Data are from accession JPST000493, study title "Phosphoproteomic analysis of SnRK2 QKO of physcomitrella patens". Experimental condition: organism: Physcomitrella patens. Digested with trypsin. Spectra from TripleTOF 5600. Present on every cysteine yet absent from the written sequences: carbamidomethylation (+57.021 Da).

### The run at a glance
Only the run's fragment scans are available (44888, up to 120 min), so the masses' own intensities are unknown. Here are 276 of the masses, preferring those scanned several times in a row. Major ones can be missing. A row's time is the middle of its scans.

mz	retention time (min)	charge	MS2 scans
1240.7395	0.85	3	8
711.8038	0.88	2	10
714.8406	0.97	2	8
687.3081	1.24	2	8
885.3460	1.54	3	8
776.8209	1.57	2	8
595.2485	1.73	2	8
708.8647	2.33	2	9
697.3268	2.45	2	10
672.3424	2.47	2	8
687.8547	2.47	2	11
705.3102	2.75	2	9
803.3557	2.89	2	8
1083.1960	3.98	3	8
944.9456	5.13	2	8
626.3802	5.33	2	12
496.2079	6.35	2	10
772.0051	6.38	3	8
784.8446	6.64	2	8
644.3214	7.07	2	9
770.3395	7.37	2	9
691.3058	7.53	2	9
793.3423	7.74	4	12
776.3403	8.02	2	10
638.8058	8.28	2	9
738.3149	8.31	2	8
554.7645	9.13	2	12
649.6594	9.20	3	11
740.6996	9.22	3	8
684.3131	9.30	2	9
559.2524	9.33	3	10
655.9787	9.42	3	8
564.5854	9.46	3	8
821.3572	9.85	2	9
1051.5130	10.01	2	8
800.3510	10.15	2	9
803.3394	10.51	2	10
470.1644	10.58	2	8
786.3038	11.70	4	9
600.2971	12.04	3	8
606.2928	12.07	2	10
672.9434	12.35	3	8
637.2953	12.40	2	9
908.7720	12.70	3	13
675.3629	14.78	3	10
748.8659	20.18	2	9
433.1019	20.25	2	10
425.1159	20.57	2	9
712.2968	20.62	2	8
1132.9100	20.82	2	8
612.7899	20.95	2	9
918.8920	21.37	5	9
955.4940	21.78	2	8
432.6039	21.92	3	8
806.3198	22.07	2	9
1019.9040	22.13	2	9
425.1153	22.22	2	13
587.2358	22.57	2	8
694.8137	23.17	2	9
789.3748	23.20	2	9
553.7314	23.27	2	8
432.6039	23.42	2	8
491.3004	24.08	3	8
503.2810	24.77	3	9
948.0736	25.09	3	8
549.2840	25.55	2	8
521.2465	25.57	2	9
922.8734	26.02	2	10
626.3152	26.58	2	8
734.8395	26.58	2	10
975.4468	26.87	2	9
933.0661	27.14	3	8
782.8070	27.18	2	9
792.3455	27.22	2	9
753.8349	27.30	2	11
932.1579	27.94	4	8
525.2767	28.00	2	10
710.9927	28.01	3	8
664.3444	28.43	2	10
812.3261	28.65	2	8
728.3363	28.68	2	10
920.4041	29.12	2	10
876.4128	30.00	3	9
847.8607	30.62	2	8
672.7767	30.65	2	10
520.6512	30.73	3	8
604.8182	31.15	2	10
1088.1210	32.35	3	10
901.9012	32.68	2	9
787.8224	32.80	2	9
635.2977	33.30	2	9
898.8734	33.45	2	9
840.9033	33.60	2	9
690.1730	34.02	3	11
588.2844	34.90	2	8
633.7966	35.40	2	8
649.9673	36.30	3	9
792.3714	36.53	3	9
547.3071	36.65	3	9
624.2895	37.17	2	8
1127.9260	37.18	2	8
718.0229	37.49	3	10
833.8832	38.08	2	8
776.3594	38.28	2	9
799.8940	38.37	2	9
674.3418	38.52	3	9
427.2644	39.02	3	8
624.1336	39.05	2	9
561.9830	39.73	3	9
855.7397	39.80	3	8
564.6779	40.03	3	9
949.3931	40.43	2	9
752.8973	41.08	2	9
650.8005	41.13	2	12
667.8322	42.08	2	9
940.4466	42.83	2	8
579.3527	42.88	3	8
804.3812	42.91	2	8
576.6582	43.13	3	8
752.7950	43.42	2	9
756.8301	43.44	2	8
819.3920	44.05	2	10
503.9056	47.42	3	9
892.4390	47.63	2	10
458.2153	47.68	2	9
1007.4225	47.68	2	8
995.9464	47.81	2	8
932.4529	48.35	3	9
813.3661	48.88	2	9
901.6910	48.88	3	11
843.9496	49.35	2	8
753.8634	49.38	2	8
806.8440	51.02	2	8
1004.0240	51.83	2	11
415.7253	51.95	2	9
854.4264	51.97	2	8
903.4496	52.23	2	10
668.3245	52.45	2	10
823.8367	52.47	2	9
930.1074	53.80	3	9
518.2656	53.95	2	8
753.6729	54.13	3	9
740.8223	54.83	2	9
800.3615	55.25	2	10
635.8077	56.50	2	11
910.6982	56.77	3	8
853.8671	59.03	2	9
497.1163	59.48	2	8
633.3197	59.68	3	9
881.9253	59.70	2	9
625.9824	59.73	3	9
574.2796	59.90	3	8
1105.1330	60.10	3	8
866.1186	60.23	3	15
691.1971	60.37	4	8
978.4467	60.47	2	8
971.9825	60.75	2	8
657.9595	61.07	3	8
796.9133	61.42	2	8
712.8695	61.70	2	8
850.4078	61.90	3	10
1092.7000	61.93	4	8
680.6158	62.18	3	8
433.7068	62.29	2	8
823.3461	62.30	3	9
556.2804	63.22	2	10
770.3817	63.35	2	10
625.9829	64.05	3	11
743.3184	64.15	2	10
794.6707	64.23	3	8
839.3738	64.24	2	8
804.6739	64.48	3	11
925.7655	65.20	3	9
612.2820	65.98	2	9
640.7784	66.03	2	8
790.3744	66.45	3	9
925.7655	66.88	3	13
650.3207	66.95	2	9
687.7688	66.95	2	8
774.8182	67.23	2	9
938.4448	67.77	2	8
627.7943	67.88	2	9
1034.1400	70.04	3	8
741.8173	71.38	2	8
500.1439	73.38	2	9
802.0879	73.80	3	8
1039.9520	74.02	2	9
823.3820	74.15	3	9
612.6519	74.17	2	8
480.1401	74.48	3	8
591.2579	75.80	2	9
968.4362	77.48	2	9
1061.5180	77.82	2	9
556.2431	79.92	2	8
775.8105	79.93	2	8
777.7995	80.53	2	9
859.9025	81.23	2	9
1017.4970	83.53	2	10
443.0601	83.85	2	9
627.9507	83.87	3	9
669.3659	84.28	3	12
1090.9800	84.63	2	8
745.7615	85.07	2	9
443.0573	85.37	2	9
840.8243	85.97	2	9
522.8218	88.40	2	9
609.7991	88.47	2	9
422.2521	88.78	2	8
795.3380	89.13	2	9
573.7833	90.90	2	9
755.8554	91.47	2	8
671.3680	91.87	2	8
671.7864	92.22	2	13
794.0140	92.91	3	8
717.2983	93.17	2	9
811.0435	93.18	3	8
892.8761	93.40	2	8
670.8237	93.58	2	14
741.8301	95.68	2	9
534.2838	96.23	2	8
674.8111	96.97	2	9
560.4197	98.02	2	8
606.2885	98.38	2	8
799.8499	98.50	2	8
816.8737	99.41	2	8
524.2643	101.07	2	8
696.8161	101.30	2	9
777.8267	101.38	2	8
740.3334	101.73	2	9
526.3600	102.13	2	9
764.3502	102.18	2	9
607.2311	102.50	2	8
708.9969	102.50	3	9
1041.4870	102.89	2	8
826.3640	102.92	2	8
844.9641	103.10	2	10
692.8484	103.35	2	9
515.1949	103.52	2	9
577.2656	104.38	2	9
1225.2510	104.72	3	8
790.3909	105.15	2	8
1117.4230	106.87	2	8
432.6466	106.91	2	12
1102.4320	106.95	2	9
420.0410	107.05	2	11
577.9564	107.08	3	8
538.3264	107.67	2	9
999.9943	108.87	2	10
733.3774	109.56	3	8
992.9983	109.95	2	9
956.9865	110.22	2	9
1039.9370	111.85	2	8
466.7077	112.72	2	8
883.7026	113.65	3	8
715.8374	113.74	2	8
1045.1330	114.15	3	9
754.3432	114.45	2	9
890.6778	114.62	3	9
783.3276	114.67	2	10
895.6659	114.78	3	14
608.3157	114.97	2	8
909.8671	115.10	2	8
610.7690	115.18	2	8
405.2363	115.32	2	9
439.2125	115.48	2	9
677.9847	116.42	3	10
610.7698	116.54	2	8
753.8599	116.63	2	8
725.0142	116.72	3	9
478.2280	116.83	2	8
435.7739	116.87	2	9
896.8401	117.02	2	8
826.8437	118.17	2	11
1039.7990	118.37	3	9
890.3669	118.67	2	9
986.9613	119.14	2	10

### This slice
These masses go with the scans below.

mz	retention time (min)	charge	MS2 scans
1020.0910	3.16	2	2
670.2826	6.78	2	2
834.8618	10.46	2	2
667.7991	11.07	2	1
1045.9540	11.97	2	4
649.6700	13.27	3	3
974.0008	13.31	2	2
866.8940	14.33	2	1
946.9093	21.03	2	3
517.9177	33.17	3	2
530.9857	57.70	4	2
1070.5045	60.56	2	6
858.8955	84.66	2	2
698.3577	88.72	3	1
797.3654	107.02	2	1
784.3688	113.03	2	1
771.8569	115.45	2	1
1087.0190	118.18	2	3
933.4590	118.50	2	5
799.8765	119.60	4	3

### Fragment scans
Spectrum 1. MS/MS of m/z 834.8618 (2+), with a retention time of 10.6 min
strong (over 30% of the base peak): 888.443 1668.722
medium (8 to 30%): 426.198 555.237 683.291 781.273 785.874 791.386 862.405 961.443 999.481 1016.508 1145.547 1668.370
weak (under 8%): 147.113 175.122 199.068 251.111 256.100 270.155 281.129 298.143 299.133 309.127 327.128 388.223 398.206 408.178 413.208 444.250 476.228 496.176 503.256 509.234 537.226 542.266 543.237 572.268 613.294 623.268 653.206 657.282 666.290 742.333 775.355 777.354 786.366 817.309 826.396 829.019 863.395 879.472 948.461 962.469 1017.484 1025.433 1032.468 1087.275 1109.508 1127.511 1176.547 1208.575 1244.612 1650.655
Peak assignments:
147.113 y1
327.128 b4-H3PO4
426.198 b5-H3PO4
476.228 y4
555.237 b6-H3PO4
613.294 internal PPAFEA
653.206 b6
683.291 b7-H3PO4
781.273 b7
785.874 precursor-H3PO4++
791.386 y7
888.443 y8
948.461 b10-H3PO4
999.481 y9-NH3
1016.508 y9
1145.547 y10
1244.612 y11
Proposed sequence: AGS(+79.97)EVEQPPAFEAEK, very high

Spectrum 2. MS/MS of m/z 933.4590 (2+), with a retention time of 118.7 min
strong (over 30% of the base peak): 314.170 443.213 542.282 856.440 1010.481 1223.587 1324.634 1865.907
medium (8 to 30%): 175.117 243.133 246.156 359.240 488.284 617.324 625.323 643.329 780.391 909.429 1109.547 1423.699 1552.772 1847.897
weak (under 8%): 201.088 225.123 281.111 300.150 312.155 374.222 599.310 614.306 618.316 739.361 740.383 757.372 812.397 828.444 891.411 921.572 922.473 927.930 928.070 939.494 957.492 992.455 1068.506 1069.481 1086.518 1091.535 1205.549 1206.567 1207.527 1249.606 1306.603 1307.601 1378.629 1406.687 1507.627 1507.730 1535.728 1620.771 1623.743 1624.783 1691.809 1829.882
Peak assignments:
175.117 y1
201.088 internal AE
225.123 b2-H2O
243.133 b2
246.156 y2
314.170 b3
359.240 y3
443.213 b4
488.284 y4
542.282 b5
599.310 y5-H2O
617.324 y5
625.323 b6-H2O
643.329 b6
739.361 b7-H2O
757.372 b7
780.391 y6
812.397 y14++
828.444 a8
856.440 b8
891.411 y7-H2O
909.429 y7
957.492 b9
992.455 y8-H2O
1010.481 y8
1068.506 b10-H2O
1086.518 b10
1091.535 y9-H2O
1109.547 y9
1206.567 y10-NH3
1223.587 y10
1249.606 b11
1307.601 y11-NH3
1324.634 y11
1378.629 b12
1406.687 y12-NH3
1423.699 y12
1535.728 y13-NH3
1620.771 b14
1691.809 b15
1865.907 precursor
Proposed sequence: (+42.01)-SIAEVTNVTEYEELAR, very high

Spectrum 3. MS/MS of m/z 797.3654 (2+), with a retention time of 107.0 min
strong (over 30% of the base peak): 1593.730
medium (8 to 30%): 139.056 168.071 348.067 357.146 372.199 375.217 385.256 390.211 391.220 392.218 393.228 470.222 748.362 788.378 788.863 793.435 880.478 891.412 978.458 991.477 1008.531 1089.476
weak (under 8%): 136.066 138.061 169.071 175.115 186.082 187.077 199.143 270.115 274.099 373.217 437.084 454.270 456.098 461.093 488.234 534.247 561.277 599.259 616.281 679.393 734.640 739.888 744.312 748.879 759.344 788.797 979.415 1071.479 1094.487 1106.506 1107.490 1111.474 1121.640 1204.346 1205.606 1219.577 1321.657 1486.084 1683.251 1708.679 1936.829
Peak assignments:
274.099 b3
357.146 b4-H2O
385.256 y3
454.270 y4-H3PO4
470.222 b5-H2O
488.234 b5
534.247 y4-H2O
599.259 b6-NH3
679.393 y7-H3PO4
759.344 y7-H2O
788.863 precursor-NH3++
793.435 y8-H3PO4
880.478 y9-H3PO4
891.412 y8
978.458 y9
1008.531 y10-H3PO4
1089.476 y10-NH3
1106.506 y10
1219.577 y11
1321.657 b14-H3PO4
1593.730 precursor
Proposed sequence: SDATLQSNGPAS(+79.97)PLR, very high

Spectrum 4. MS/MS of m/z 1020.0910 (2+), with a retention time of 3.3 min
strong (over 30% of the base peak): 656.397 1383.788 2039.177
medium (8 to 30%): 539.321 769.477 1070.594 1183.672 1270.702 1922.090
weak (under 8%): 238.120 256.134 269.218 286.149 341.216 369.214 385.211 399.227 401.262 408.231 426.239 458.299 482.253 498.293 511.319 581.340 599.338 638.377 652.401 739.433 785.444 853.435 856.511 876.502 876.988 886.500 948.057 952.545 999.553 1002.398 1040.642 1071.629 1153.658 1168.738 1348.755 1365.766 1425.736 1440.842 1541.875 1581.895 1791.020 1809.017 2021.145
Peak assignments:
341.216 internal GLGI
369.214 internal LPTG
385.211 b4
399.227 internal DVAL
426.239 internal PTGLG
458.299 y5
498.293 b5
539.321 internal PTGLGI
581.340 b6-H2O
599.338 b6
638.377 y7-H2O
656.397 y7
769.477 y8
853.435 b9-H2O
856.511 y9
876.502 b18++
952.545 b20-H2O++
999.553 b10
1040.642 y11
1070.594 b11
1168.738 y12
1183.672 b12
1270.702 b13
1365.766 b14-H2O
1383.788 b14
1440.842 y15
1541.875 y16
1581.895 b16
1791.020 b19-H2O
1809.017 b19
1922.090 b20
2039.177 precursor
Proposed sequence: VDVALTGSQKALSLPTGLGIV, very high

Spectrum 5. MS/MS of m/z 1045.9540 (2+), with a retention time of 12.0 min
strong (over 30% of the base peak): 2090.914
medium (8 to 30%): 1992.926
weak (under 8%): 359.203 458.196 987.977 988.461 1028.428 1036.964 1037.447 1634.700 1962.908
Peak assignments:
359.203 y3
458.196 b4
1036.964 precursor-H2O++
1037.447 precursor-NH3++
1634.700 b15-H3PO4
2090.914 precursor
Proposed sequence: GREDESTIEVQSFSS(+79.97)PSR, very low or GREDES(+79.97)TIEVQSFSSPSR, very low or GREDESTIEVQS(+79.97)FSSPSR, very low or GREDESTIEVQSFS(+79.97)SPSR, very low
The fragments leave the site open.

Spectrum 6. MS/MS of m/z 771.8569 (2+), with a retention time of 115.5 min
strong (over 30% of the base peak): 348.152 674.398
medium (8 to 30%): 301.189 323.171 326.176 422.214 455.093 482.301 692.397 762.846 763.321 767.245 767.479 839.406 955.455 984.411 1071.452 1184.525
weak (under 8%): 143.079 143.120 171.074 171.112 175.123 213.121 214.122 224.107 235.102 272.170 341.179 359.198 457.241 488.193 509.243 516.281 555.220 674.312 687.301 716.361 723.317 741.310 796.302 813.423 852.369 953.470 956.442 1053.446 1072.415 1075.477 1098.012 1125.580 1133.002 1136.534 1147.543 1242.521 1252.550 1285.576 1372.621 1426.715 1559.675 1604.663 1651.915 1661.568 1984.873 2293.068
Peak assignments:
143.120 a2
171.112 b2
301.189 y3
341.179 b4-H2O
359.198 b4
457.241 y5-H3PO4
555.220 y5
723.317 y7-H2O
741.310 y7
762.846 precursor-H2O++
852.369 y8-NH3
984.411 y9
1053.446 y10-H2O
1071.452 y10
1184.525 y11
1242.521 b12
1285.576 y12
1372.621 y13
Proposed sequence: GLSTLSDQSVSS(+79.97)PGK, moderate or GLSTLSDQSVS(+79.97)SPGK, very low
The fragments leave the site open.

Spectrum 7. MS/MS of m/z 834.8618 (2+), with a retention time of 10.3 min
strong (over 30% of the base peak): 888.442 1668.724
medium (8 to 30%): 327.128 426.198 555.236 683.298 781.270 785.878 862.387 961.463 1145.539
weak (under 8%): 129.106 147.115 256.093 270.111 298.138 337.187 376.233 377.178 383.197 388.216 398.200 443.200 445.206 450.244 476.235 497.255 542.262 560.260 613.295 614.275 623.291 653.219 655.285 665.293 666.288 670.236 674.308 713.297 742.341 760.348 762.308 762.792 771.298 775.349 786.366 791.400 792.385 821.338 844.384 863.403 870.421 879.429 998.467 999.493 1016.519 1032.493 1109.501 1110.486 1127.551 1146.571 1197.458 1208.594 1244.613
The same precursor as scan 1 and at about the same time. Shared peaks include that scan's b7, y1, y4, y7, y8, y9, y10 and y11.
Peak assignments:
147.115 y1
327.128 b4-H3PO4
426.198 b5-H3PO4
445.206 internal PAFE
476.235 y4
542.262 internal PPAFE
555.236 b6-H3PO4
613.295 internal PPAFEA
653.219 b6
683.298 b7-H3PO4
762.308 y13-NH3++
781.270 b7
785.878 precursor-H3PO4++
791.400 y7
870.421 y8-H2O
888.442 y8
999.493 y9-NH3
1016.519 y9
1127.551 y10-H2O
1145.539 y10
1244.613 y11
1668.724 precursor
Proposed sequence: AGS(+79.97)EVEQPPAFEAEK, very high

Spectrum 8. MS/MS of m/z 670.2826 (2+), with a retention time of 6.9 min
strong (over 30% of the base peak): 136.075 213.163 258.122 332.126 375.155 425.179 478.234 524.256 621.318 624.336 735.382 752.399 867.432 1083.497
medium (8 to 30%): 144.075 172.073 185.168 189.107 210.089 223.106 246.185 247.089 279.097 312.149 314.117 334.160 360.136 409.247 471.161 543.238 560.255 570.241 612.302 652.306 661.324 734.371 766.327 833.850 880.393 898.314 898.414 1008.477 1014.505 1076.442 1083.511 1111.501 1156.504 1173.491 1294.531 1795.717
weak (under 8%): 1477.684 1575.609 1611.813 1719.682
Peak assignments:
246.185 y2
624.336 y6
735.382 y7-NH3
752.399 y7
867.432 y8
1014.505 y9
1083.511 y10-H2O
Proposed sequence: AS(+79.97)SFDQGSSFVK, low or ASS(+79.97)FDQGSSFVK, low
The fragments leave the site open.

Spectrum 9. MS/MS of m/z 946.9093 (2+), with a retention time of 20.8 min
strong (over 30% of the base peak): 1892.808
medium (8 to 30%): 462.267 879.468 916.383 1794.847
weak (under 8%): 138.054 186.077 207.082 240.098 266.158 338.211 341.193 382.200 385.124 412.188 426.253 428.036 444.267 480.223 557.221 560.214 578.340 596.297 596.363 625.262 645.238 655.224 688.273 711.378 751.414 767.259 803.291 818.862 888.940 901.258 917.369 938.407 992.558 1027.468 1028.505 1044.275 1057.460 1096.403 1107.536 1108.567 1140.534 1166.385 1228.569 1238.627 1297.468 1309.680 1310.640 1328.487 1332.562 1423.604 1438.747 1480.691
Peak assignments:
557.221 b6-H3PO4
596.363 y5
688.273 b7-H3PO4
711.378 y6
803.291 b8-H3PO4
879.468 y8
901.258 b8
916.383 b9-H3PO4
938.407 precursor-NH3++
992.558 y9
1238.627 y11
1297.468 b12
1309.680 y12
1892.808 precursor
Proposed sequence: T(+79.97)GSEEAMDIPADQALHK, moderate or TGS(+79.97)EEAMDIPADQALHK, very low
The fragments leave the site open.

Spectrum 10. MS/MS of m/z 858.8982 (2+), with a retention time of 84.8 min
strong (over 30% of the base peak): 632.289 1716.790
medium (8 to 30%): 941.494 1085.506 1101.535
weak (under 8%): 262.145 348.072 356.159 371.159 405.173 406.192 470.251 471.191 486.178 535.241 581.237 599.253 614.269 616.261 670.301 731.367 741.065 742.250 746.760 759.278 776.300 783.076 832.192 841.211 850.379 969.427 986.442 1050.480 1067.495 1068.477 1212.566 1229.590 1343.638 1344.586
Peak assignments:
262.145 y2
356.159 b5-H2O
371.159 internal PEGS
406.192 y4
471.191 b6-NH3
535.241 y5
599.253 b7-NH3
614.269 y6-H2O
616.261 b7
632.289 y6
731.367 y7
759.278 b8-NH3
776.300 b8
850.379 precursor-NH3++
941.494 y9
969.427 b10-NH3
986.442 b10
1067.495 b11-H2O
1068.477 b11-NH3
1085.506 b11
1101.535 y10
1212.566 y11-NH3
1229.590 y11
1343.638 y12
1716.790 precursor
Proposed sequence: GSGTANQCPIVPEGSDK, very high

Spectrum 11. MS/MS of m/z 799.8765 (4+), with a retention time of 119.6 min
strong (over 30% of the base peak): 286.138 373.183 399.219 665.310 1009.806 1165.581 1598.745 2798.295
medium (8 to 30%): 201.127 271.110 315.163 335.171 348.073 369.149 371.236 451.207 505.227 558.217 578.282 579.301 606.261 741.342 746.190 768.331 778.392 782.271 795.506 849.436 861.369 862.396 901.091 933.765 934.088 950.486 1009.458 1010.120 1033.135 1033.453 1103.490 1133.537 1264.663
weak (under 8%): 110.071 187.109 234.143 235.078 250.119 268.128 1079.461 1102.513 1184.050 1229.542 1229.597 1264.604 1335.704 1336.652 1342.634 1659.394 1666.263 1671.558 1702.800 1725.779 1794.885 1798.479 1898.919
Peak assignments:
110.071 immonium H
234.143 y2
268.128 b3-H2O
286.138 b3
399.219 b4
578.282 y5
665.310 y6
778.392 y7
849.436 y8
901.091 y25+++
950.486 y9
1009.458 y28+++
1033.135 y29+++
1165.581 y11
1264.663 y12
1335.704 y13
1598.745 precursor++
1702.800 y16
2798.295 y26
Proposed sequence: VADIPPAS(+79.97)PKHDVSDDHAVSQTALSTENSK, moderate or VADIPPASPKHDVS(+79.97)DDHAVSQTALSTENSK, very low
The fragments leave the site open.

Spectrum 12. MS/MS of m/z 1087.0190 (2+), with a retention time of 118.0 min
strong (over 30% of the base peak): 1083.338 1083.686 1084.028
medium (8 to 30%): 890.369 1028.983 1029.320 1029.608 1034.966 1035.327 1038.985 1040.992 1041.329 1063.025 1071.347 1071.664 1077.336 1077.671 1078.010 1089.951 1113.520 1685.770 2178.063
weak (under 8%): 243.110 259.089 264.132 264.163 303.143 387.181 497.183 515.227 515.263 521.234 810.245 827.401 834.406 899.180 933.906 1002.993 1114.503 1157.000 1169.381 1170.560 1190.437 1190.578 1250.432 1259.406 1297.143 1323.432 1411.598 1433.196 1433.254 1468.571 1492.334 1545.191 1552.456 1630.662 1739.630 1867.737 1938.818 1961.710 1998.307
Peak assignments: no assignments
Proposed sequence: unknown

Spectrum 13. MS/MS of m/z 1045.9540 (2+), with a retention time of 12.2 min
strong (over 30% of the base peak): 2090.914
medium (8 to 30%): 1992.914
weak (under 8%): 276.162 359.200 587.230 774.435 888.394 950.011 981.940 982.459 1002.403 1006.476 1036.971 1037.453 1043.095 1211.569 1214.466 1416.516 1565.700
Peak assignments:
359.200 y3
888.394 b8
1037.453 precursor-NH3++
1565.700 b14
2090.914 precursor
Proposed sequence: GREDESTIEVQSFSS(+79.97)PSR, low

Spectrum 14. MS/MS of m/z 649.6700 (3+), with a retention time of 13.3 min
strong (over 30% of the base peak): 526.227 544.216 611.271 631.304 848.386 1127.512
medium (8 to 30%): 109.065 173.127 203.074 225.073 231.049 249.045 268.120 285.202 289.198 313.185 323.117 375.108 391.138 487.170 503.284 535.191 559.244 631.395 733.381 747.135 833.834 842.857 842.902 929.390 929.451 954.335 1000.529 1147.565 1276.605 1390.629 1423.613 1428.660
Peak assignments:
173.127 a2
503.284 y4
733.381 y6
848.386 y7
929.451 y8-H2O
1000.529 b9
1147.565 y10
1276.605 y11
Proposed sequence: SILPLFEAEVDTENELK, high

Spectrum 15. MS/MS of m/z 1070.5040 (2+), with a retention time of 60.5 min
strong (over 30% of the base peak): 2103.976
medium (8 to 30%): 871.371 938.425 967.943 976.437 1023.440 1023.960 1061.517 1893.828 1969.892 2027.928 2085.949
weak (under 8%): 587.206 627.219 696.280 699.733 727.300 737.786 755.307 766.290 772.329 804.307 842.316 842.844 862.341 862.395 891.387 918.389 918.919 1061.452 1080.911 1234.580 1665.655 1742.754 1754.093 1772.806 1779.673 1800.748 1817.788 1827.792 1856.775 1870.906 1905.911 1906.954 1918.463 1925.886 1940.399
Peak assignments: no assignments
Proposed sequence: not identified

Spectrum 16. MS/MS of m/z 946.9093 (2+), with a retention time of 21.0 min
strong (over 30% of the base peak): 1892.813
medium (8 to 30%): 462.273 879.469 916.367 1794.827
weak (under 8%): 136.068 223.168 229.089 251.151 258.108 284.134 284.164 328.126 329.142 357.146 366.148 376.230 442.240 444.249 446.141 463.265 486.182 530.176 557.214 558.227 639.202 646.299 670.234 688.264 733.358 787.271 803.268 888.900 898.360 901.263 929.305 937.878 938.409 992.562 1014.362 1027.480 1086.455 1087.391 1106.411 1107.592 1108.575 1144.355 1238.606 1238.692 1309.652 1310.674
Peak assignments:
357.146 b4-H3PO4
486.182 b5-H3PO4
557.214 b6-H3PO4
688.264 b7-H3PO4
879.469 y8
901.263 b8
916.367 b9-H3PO4
938.409 precursor-NH3++
992.562 y9
1014.362 b9
1107.592 y10
1238.606 y11
1309.652 y12
1892.813 precursor
Proposed sequence: T(+79.97)GSEEAMDIPADQALHK, moderate or TGS(+79.97)EEAMDIPADQALHK, very low
The fragments leave the site open.

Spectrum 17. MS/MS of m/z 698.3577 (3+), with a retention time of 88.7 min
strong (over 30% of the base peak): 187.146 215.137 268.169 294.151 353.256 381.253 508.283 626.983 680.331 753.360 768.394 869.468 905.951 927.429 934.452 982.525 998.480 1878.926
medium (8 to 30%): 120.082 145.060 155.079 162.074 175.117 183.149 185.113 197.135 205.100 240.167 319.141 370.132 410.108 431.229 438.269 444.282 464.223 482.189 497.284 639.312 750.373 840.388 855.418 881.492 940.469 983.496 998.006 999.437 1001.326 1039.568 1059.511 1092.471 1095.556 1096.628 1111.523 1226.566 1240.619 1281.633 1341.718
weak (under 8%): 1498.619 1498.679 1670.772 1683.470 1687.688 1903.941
Peak assignments:
187.146 a2
215.137 b2
294.151 y2
438.269 internal PGLIG
444.282 y4-CH4SO
464.223 y8++
508.283 y4
626.983 y19+++
639.312 y5
753.360 y6
840.388 y7
927.429 y8
982.525 b11
998.480 y9
1226.566 y11
1498.679 y15
1878.926 y19
Proposed sequence: TLPGLIGGSADLASSNMTLM(+15.99)K, very high

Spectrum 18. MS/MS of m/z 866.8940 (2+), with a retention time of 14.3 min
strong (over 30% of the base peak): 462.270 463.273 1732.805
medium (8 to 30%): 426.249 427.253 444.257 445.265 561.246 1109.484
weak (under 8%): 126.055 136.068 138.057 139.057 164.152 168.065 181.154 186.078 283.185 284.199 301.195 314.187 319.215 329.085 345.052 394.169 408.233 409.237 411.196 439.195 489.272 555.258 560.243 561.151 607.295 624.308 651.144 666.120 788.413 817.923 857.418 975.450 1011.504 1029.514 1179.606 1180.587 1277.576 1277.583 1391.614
Peak assignments:
439.195 b6-NH3
489.272 y4
607.295 b8-NH3
624.308 b8
788.413 y7
817.923 precursor-H3PO4++
857.418 y8-H3PO4
1011.504 y10-H3PO4
1109.484 y10
1179.606 y12-H3PO4
1277.576 y12
1391.614 y13
Proposed sequence: GGGGINPAPGS(+79.97)PMANVTR, high

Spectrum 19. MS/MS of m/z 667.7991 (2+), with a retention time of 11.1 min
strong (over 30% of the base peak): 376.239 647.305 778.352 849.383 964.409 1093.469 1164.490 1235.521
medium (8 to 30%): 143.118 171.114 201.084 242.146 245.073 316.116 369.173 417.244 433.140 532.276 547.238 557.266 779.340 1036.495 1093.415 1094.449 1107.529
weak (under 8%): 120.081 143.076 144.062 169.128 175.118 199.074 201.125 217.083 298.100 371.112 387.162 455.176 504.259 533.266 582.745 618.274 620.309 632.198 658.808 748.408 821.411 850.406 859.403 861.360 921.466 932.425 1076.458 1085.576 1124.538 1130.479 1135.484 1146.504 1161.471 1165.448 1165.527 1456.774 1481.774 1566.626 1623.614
Peak assignments:
143.118 a2
171.114 b2
175.118 y1
242.146 b3
316.116 internal AED
417.244 y3
433.140 internal DAMD
532.276 y4
547.238 y9++
557.266 b6
582.745 y10++
618.274 y11++
647.305 y5
658.808 precursor-H2O++
778.352 y6
849.383 y7
964.409 y8
1093.469 y9
1164.490 y10
1235.521 y11
Proposed sequence: VAAEDAMDDIER, very high

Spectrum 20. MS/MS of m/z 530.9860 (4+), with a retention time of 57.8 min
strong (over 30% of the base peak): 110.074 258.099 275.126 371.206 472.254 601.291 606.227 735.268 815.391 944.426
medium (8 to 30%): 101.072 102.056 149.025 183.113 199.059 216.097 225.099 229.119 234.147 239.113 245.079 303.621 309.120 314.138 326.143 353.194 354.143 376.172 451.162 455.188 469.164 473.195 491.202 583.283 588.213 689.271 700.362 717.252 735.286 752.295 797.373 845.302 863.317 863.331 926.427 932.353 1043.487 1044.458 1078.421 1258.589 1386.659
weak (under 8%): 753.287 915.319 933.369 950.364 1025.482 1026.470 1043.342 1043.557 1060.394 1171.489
Peak assignments:
101.072 immonium Q
102.056 immonium E
110.074 immonium H
216.097 internal QS
225.099 internal HS
229.119 internal VE
234.147 y2
239.113 internal HT
245.079 internal DE
275.126 b2
303.621 b5++
353.194 y3-H2O
354.143 internal HTD
371.206 y3
376.172 b3
455.188 internal ETHS
472.254 y4
473.195 b4-H2O
491.202 b4
583.283 y5-H2O
588.213 b5-H2O
601.291 y5
606.227 b5
700.362 y6
717.252 b6-H2O
735.268 b6
752.295 b13-NH3++
797.373 y7-H2O
815.391 y7
845.302 b7-H2O
863.331 b7
926.427 y8-H2O
932.353 b8-H2O
944.426 y8
950.364 b8
1025.482 y9-H2O
1026.470 y9-NH3
1043.487 y9
1060.394 b9-H2O
1078.421 b9
1258.589 y11
1386.659 y12
Proposed sequence: HHTDDEQSQVEDVETHSK, very high

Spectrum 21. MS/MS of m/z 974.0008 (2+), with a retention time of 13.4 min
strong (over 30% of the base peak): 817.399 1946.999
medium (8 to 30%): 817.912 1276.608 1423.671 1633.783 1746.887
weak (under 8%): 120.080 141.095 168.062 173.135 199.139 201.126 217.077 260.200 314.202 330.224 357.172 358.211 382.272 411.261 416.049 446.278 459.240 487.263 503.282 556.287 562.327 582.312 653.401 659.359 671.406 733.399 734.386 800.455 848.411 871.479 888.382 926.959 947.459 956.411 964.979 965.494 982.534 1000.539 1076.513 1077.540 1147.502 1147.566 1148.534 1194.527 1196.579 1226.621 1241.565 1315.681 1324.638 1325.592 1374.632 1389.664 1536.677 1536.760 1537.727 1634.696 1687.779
The same neutral mass as scan 14, in a different charge state and at about the same time. The peaks in common include scan 14's b9, y4, y10 and y11.
Peak assignments:
120.080 immonium F
201.126 b2
260.200 y2
314.202 b3
358.211 internal PLF
411.261 b4
503.282 y4
653.401 b6-H2O
671.406 b6
800.455 b7
817.399 y14++
848.411 y7
871.479 b8
947.459 y8
964.979 precursor-H2O++
965.494 precursor-NH3++
982.534 b9-H2O
1000.539 b9
1076.513 y9
1147.566 y10
1276.608 y11
1315.681 b12
1423.671 y12
1536.760 y13
1633.783 y14
1687.779 b15
1746.887 y15
1946.999 precursor
Proposed sequence: SILPLFEAEVDTENELK, very high

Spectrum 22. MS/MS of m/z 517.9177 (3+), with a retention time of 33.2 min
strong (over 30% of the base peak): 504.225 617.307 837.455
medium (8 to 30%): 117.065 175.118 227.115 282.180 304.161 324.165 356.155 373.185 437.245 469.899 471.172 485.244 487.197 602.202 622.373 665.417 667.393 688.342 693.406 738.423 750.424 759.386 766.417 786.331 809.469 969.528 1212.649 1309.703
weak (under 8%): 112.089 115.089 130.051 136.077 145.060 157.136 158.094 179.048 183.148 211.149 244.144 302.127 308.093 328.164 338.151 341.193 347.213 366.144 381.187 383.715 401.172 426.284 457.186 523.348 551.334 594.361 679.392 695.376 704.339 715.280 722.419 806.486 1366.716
Peak assignments:
117.065 a2
145.060 b2
158.094 y1-NH3
175.118 y1
282.180 internal PLA
304.161 y2
341.193 internal PSR
373.185 y3-H3PO4
383.715 b8++
469.899 y12+++
485.244 b5
504.225 y4-H3PO4
602.202 y4
617.307 y5-H3PO4
688.342 y6-H3PO4
695.376 b7
704.339 y12++
715.280 y5
738.423 a8
759.386 y7-H3PO4
766.417 b8
837.455 b9
1212.649 y11-H3PO4
1309.703 y12-H3PO4
1366.716 y13-H3PO4
Proposed sequence: SGPSRPLAAIMS(+79.97)ER, very high

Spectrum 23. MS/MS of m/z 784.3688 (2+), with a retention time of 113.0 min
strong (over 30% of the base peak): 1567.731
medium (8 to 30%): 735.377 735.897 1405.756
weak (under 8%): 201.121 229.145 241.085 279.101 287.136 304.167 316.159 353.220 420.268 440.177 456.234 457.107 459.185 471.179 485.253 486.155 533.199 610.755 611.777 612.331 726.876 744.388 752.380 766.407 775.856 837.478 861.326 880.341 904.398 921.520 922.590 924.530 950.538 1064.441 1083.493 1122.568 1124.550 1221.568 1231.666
Relative to scan 22, this peptide measures about 15.99 Da heavier. Recurring here: scan 22's b5, b8 and y2.
Peak assignments:
287.136 y2-NH3
304.167 y2
353.220 internal PLAA
485.253 b5
611.777 y10-NH3++
735.377 precursor-H3PO4++
766.407 b8
775.856 precursor-NH3++
950.538 b10
1083.493 y9
1221.568 y10-H2O
1567.731 precursor
Proposed sequence: SGPSRPLAAIM(+15.99)S(+79.97)ER, high

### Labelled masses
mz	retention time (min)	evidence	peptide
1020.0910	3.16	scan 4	VDVALTGSQKALSLPTGLGIV
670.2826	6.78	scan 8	AS(+79.97)SFDQGSSFVK (site uncertain)
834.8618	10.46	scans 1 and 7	AGS(+79.97)EVEQPPAFEAEK
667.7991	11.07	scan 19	VAAEDAMDDIER
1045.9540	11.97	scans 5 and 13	GREDESTIEVQSFSS(+79.97)PSR (uncertain)
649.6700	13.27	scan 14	SILPLFEAEVDTENELK
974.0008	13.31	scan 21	SILPLFEAEVDTENELK
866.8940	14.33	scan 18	GGGGINPAPGS(+79.97)PMANVTR
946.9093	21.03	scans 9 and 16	T(+79.97)GSEEAMDIPADQALHK (site uncertain)
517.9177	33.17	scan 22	SGPSRPLAAIMS(+79.97)ER
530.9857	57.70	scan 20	HHTDDEQSQVEDVETHSK
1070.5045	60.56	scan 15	unknown
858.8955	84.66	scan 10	GSGTANQCPIVPEGSDK
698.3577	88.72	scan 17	TLPGLIGGSADLASSNMTLM(+15.99)K
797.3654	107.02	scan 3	SDATLQSNGPAS(+79.97)PLR
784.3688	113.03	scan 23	SGPSRPLAAIM(+15.99)S(+79.97)ER
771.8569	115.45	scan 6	GLSTLSDQSVSS(+79.97)PGK (site uncertain)
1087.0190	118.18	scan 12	unknown
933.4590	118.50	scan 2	(+42.01)-SIAEVTNVTEYEELAR
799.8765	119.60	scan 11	VADIPPAS(+79.97)PKHDVSDDHAVSQTALSTENSK (site uncertain)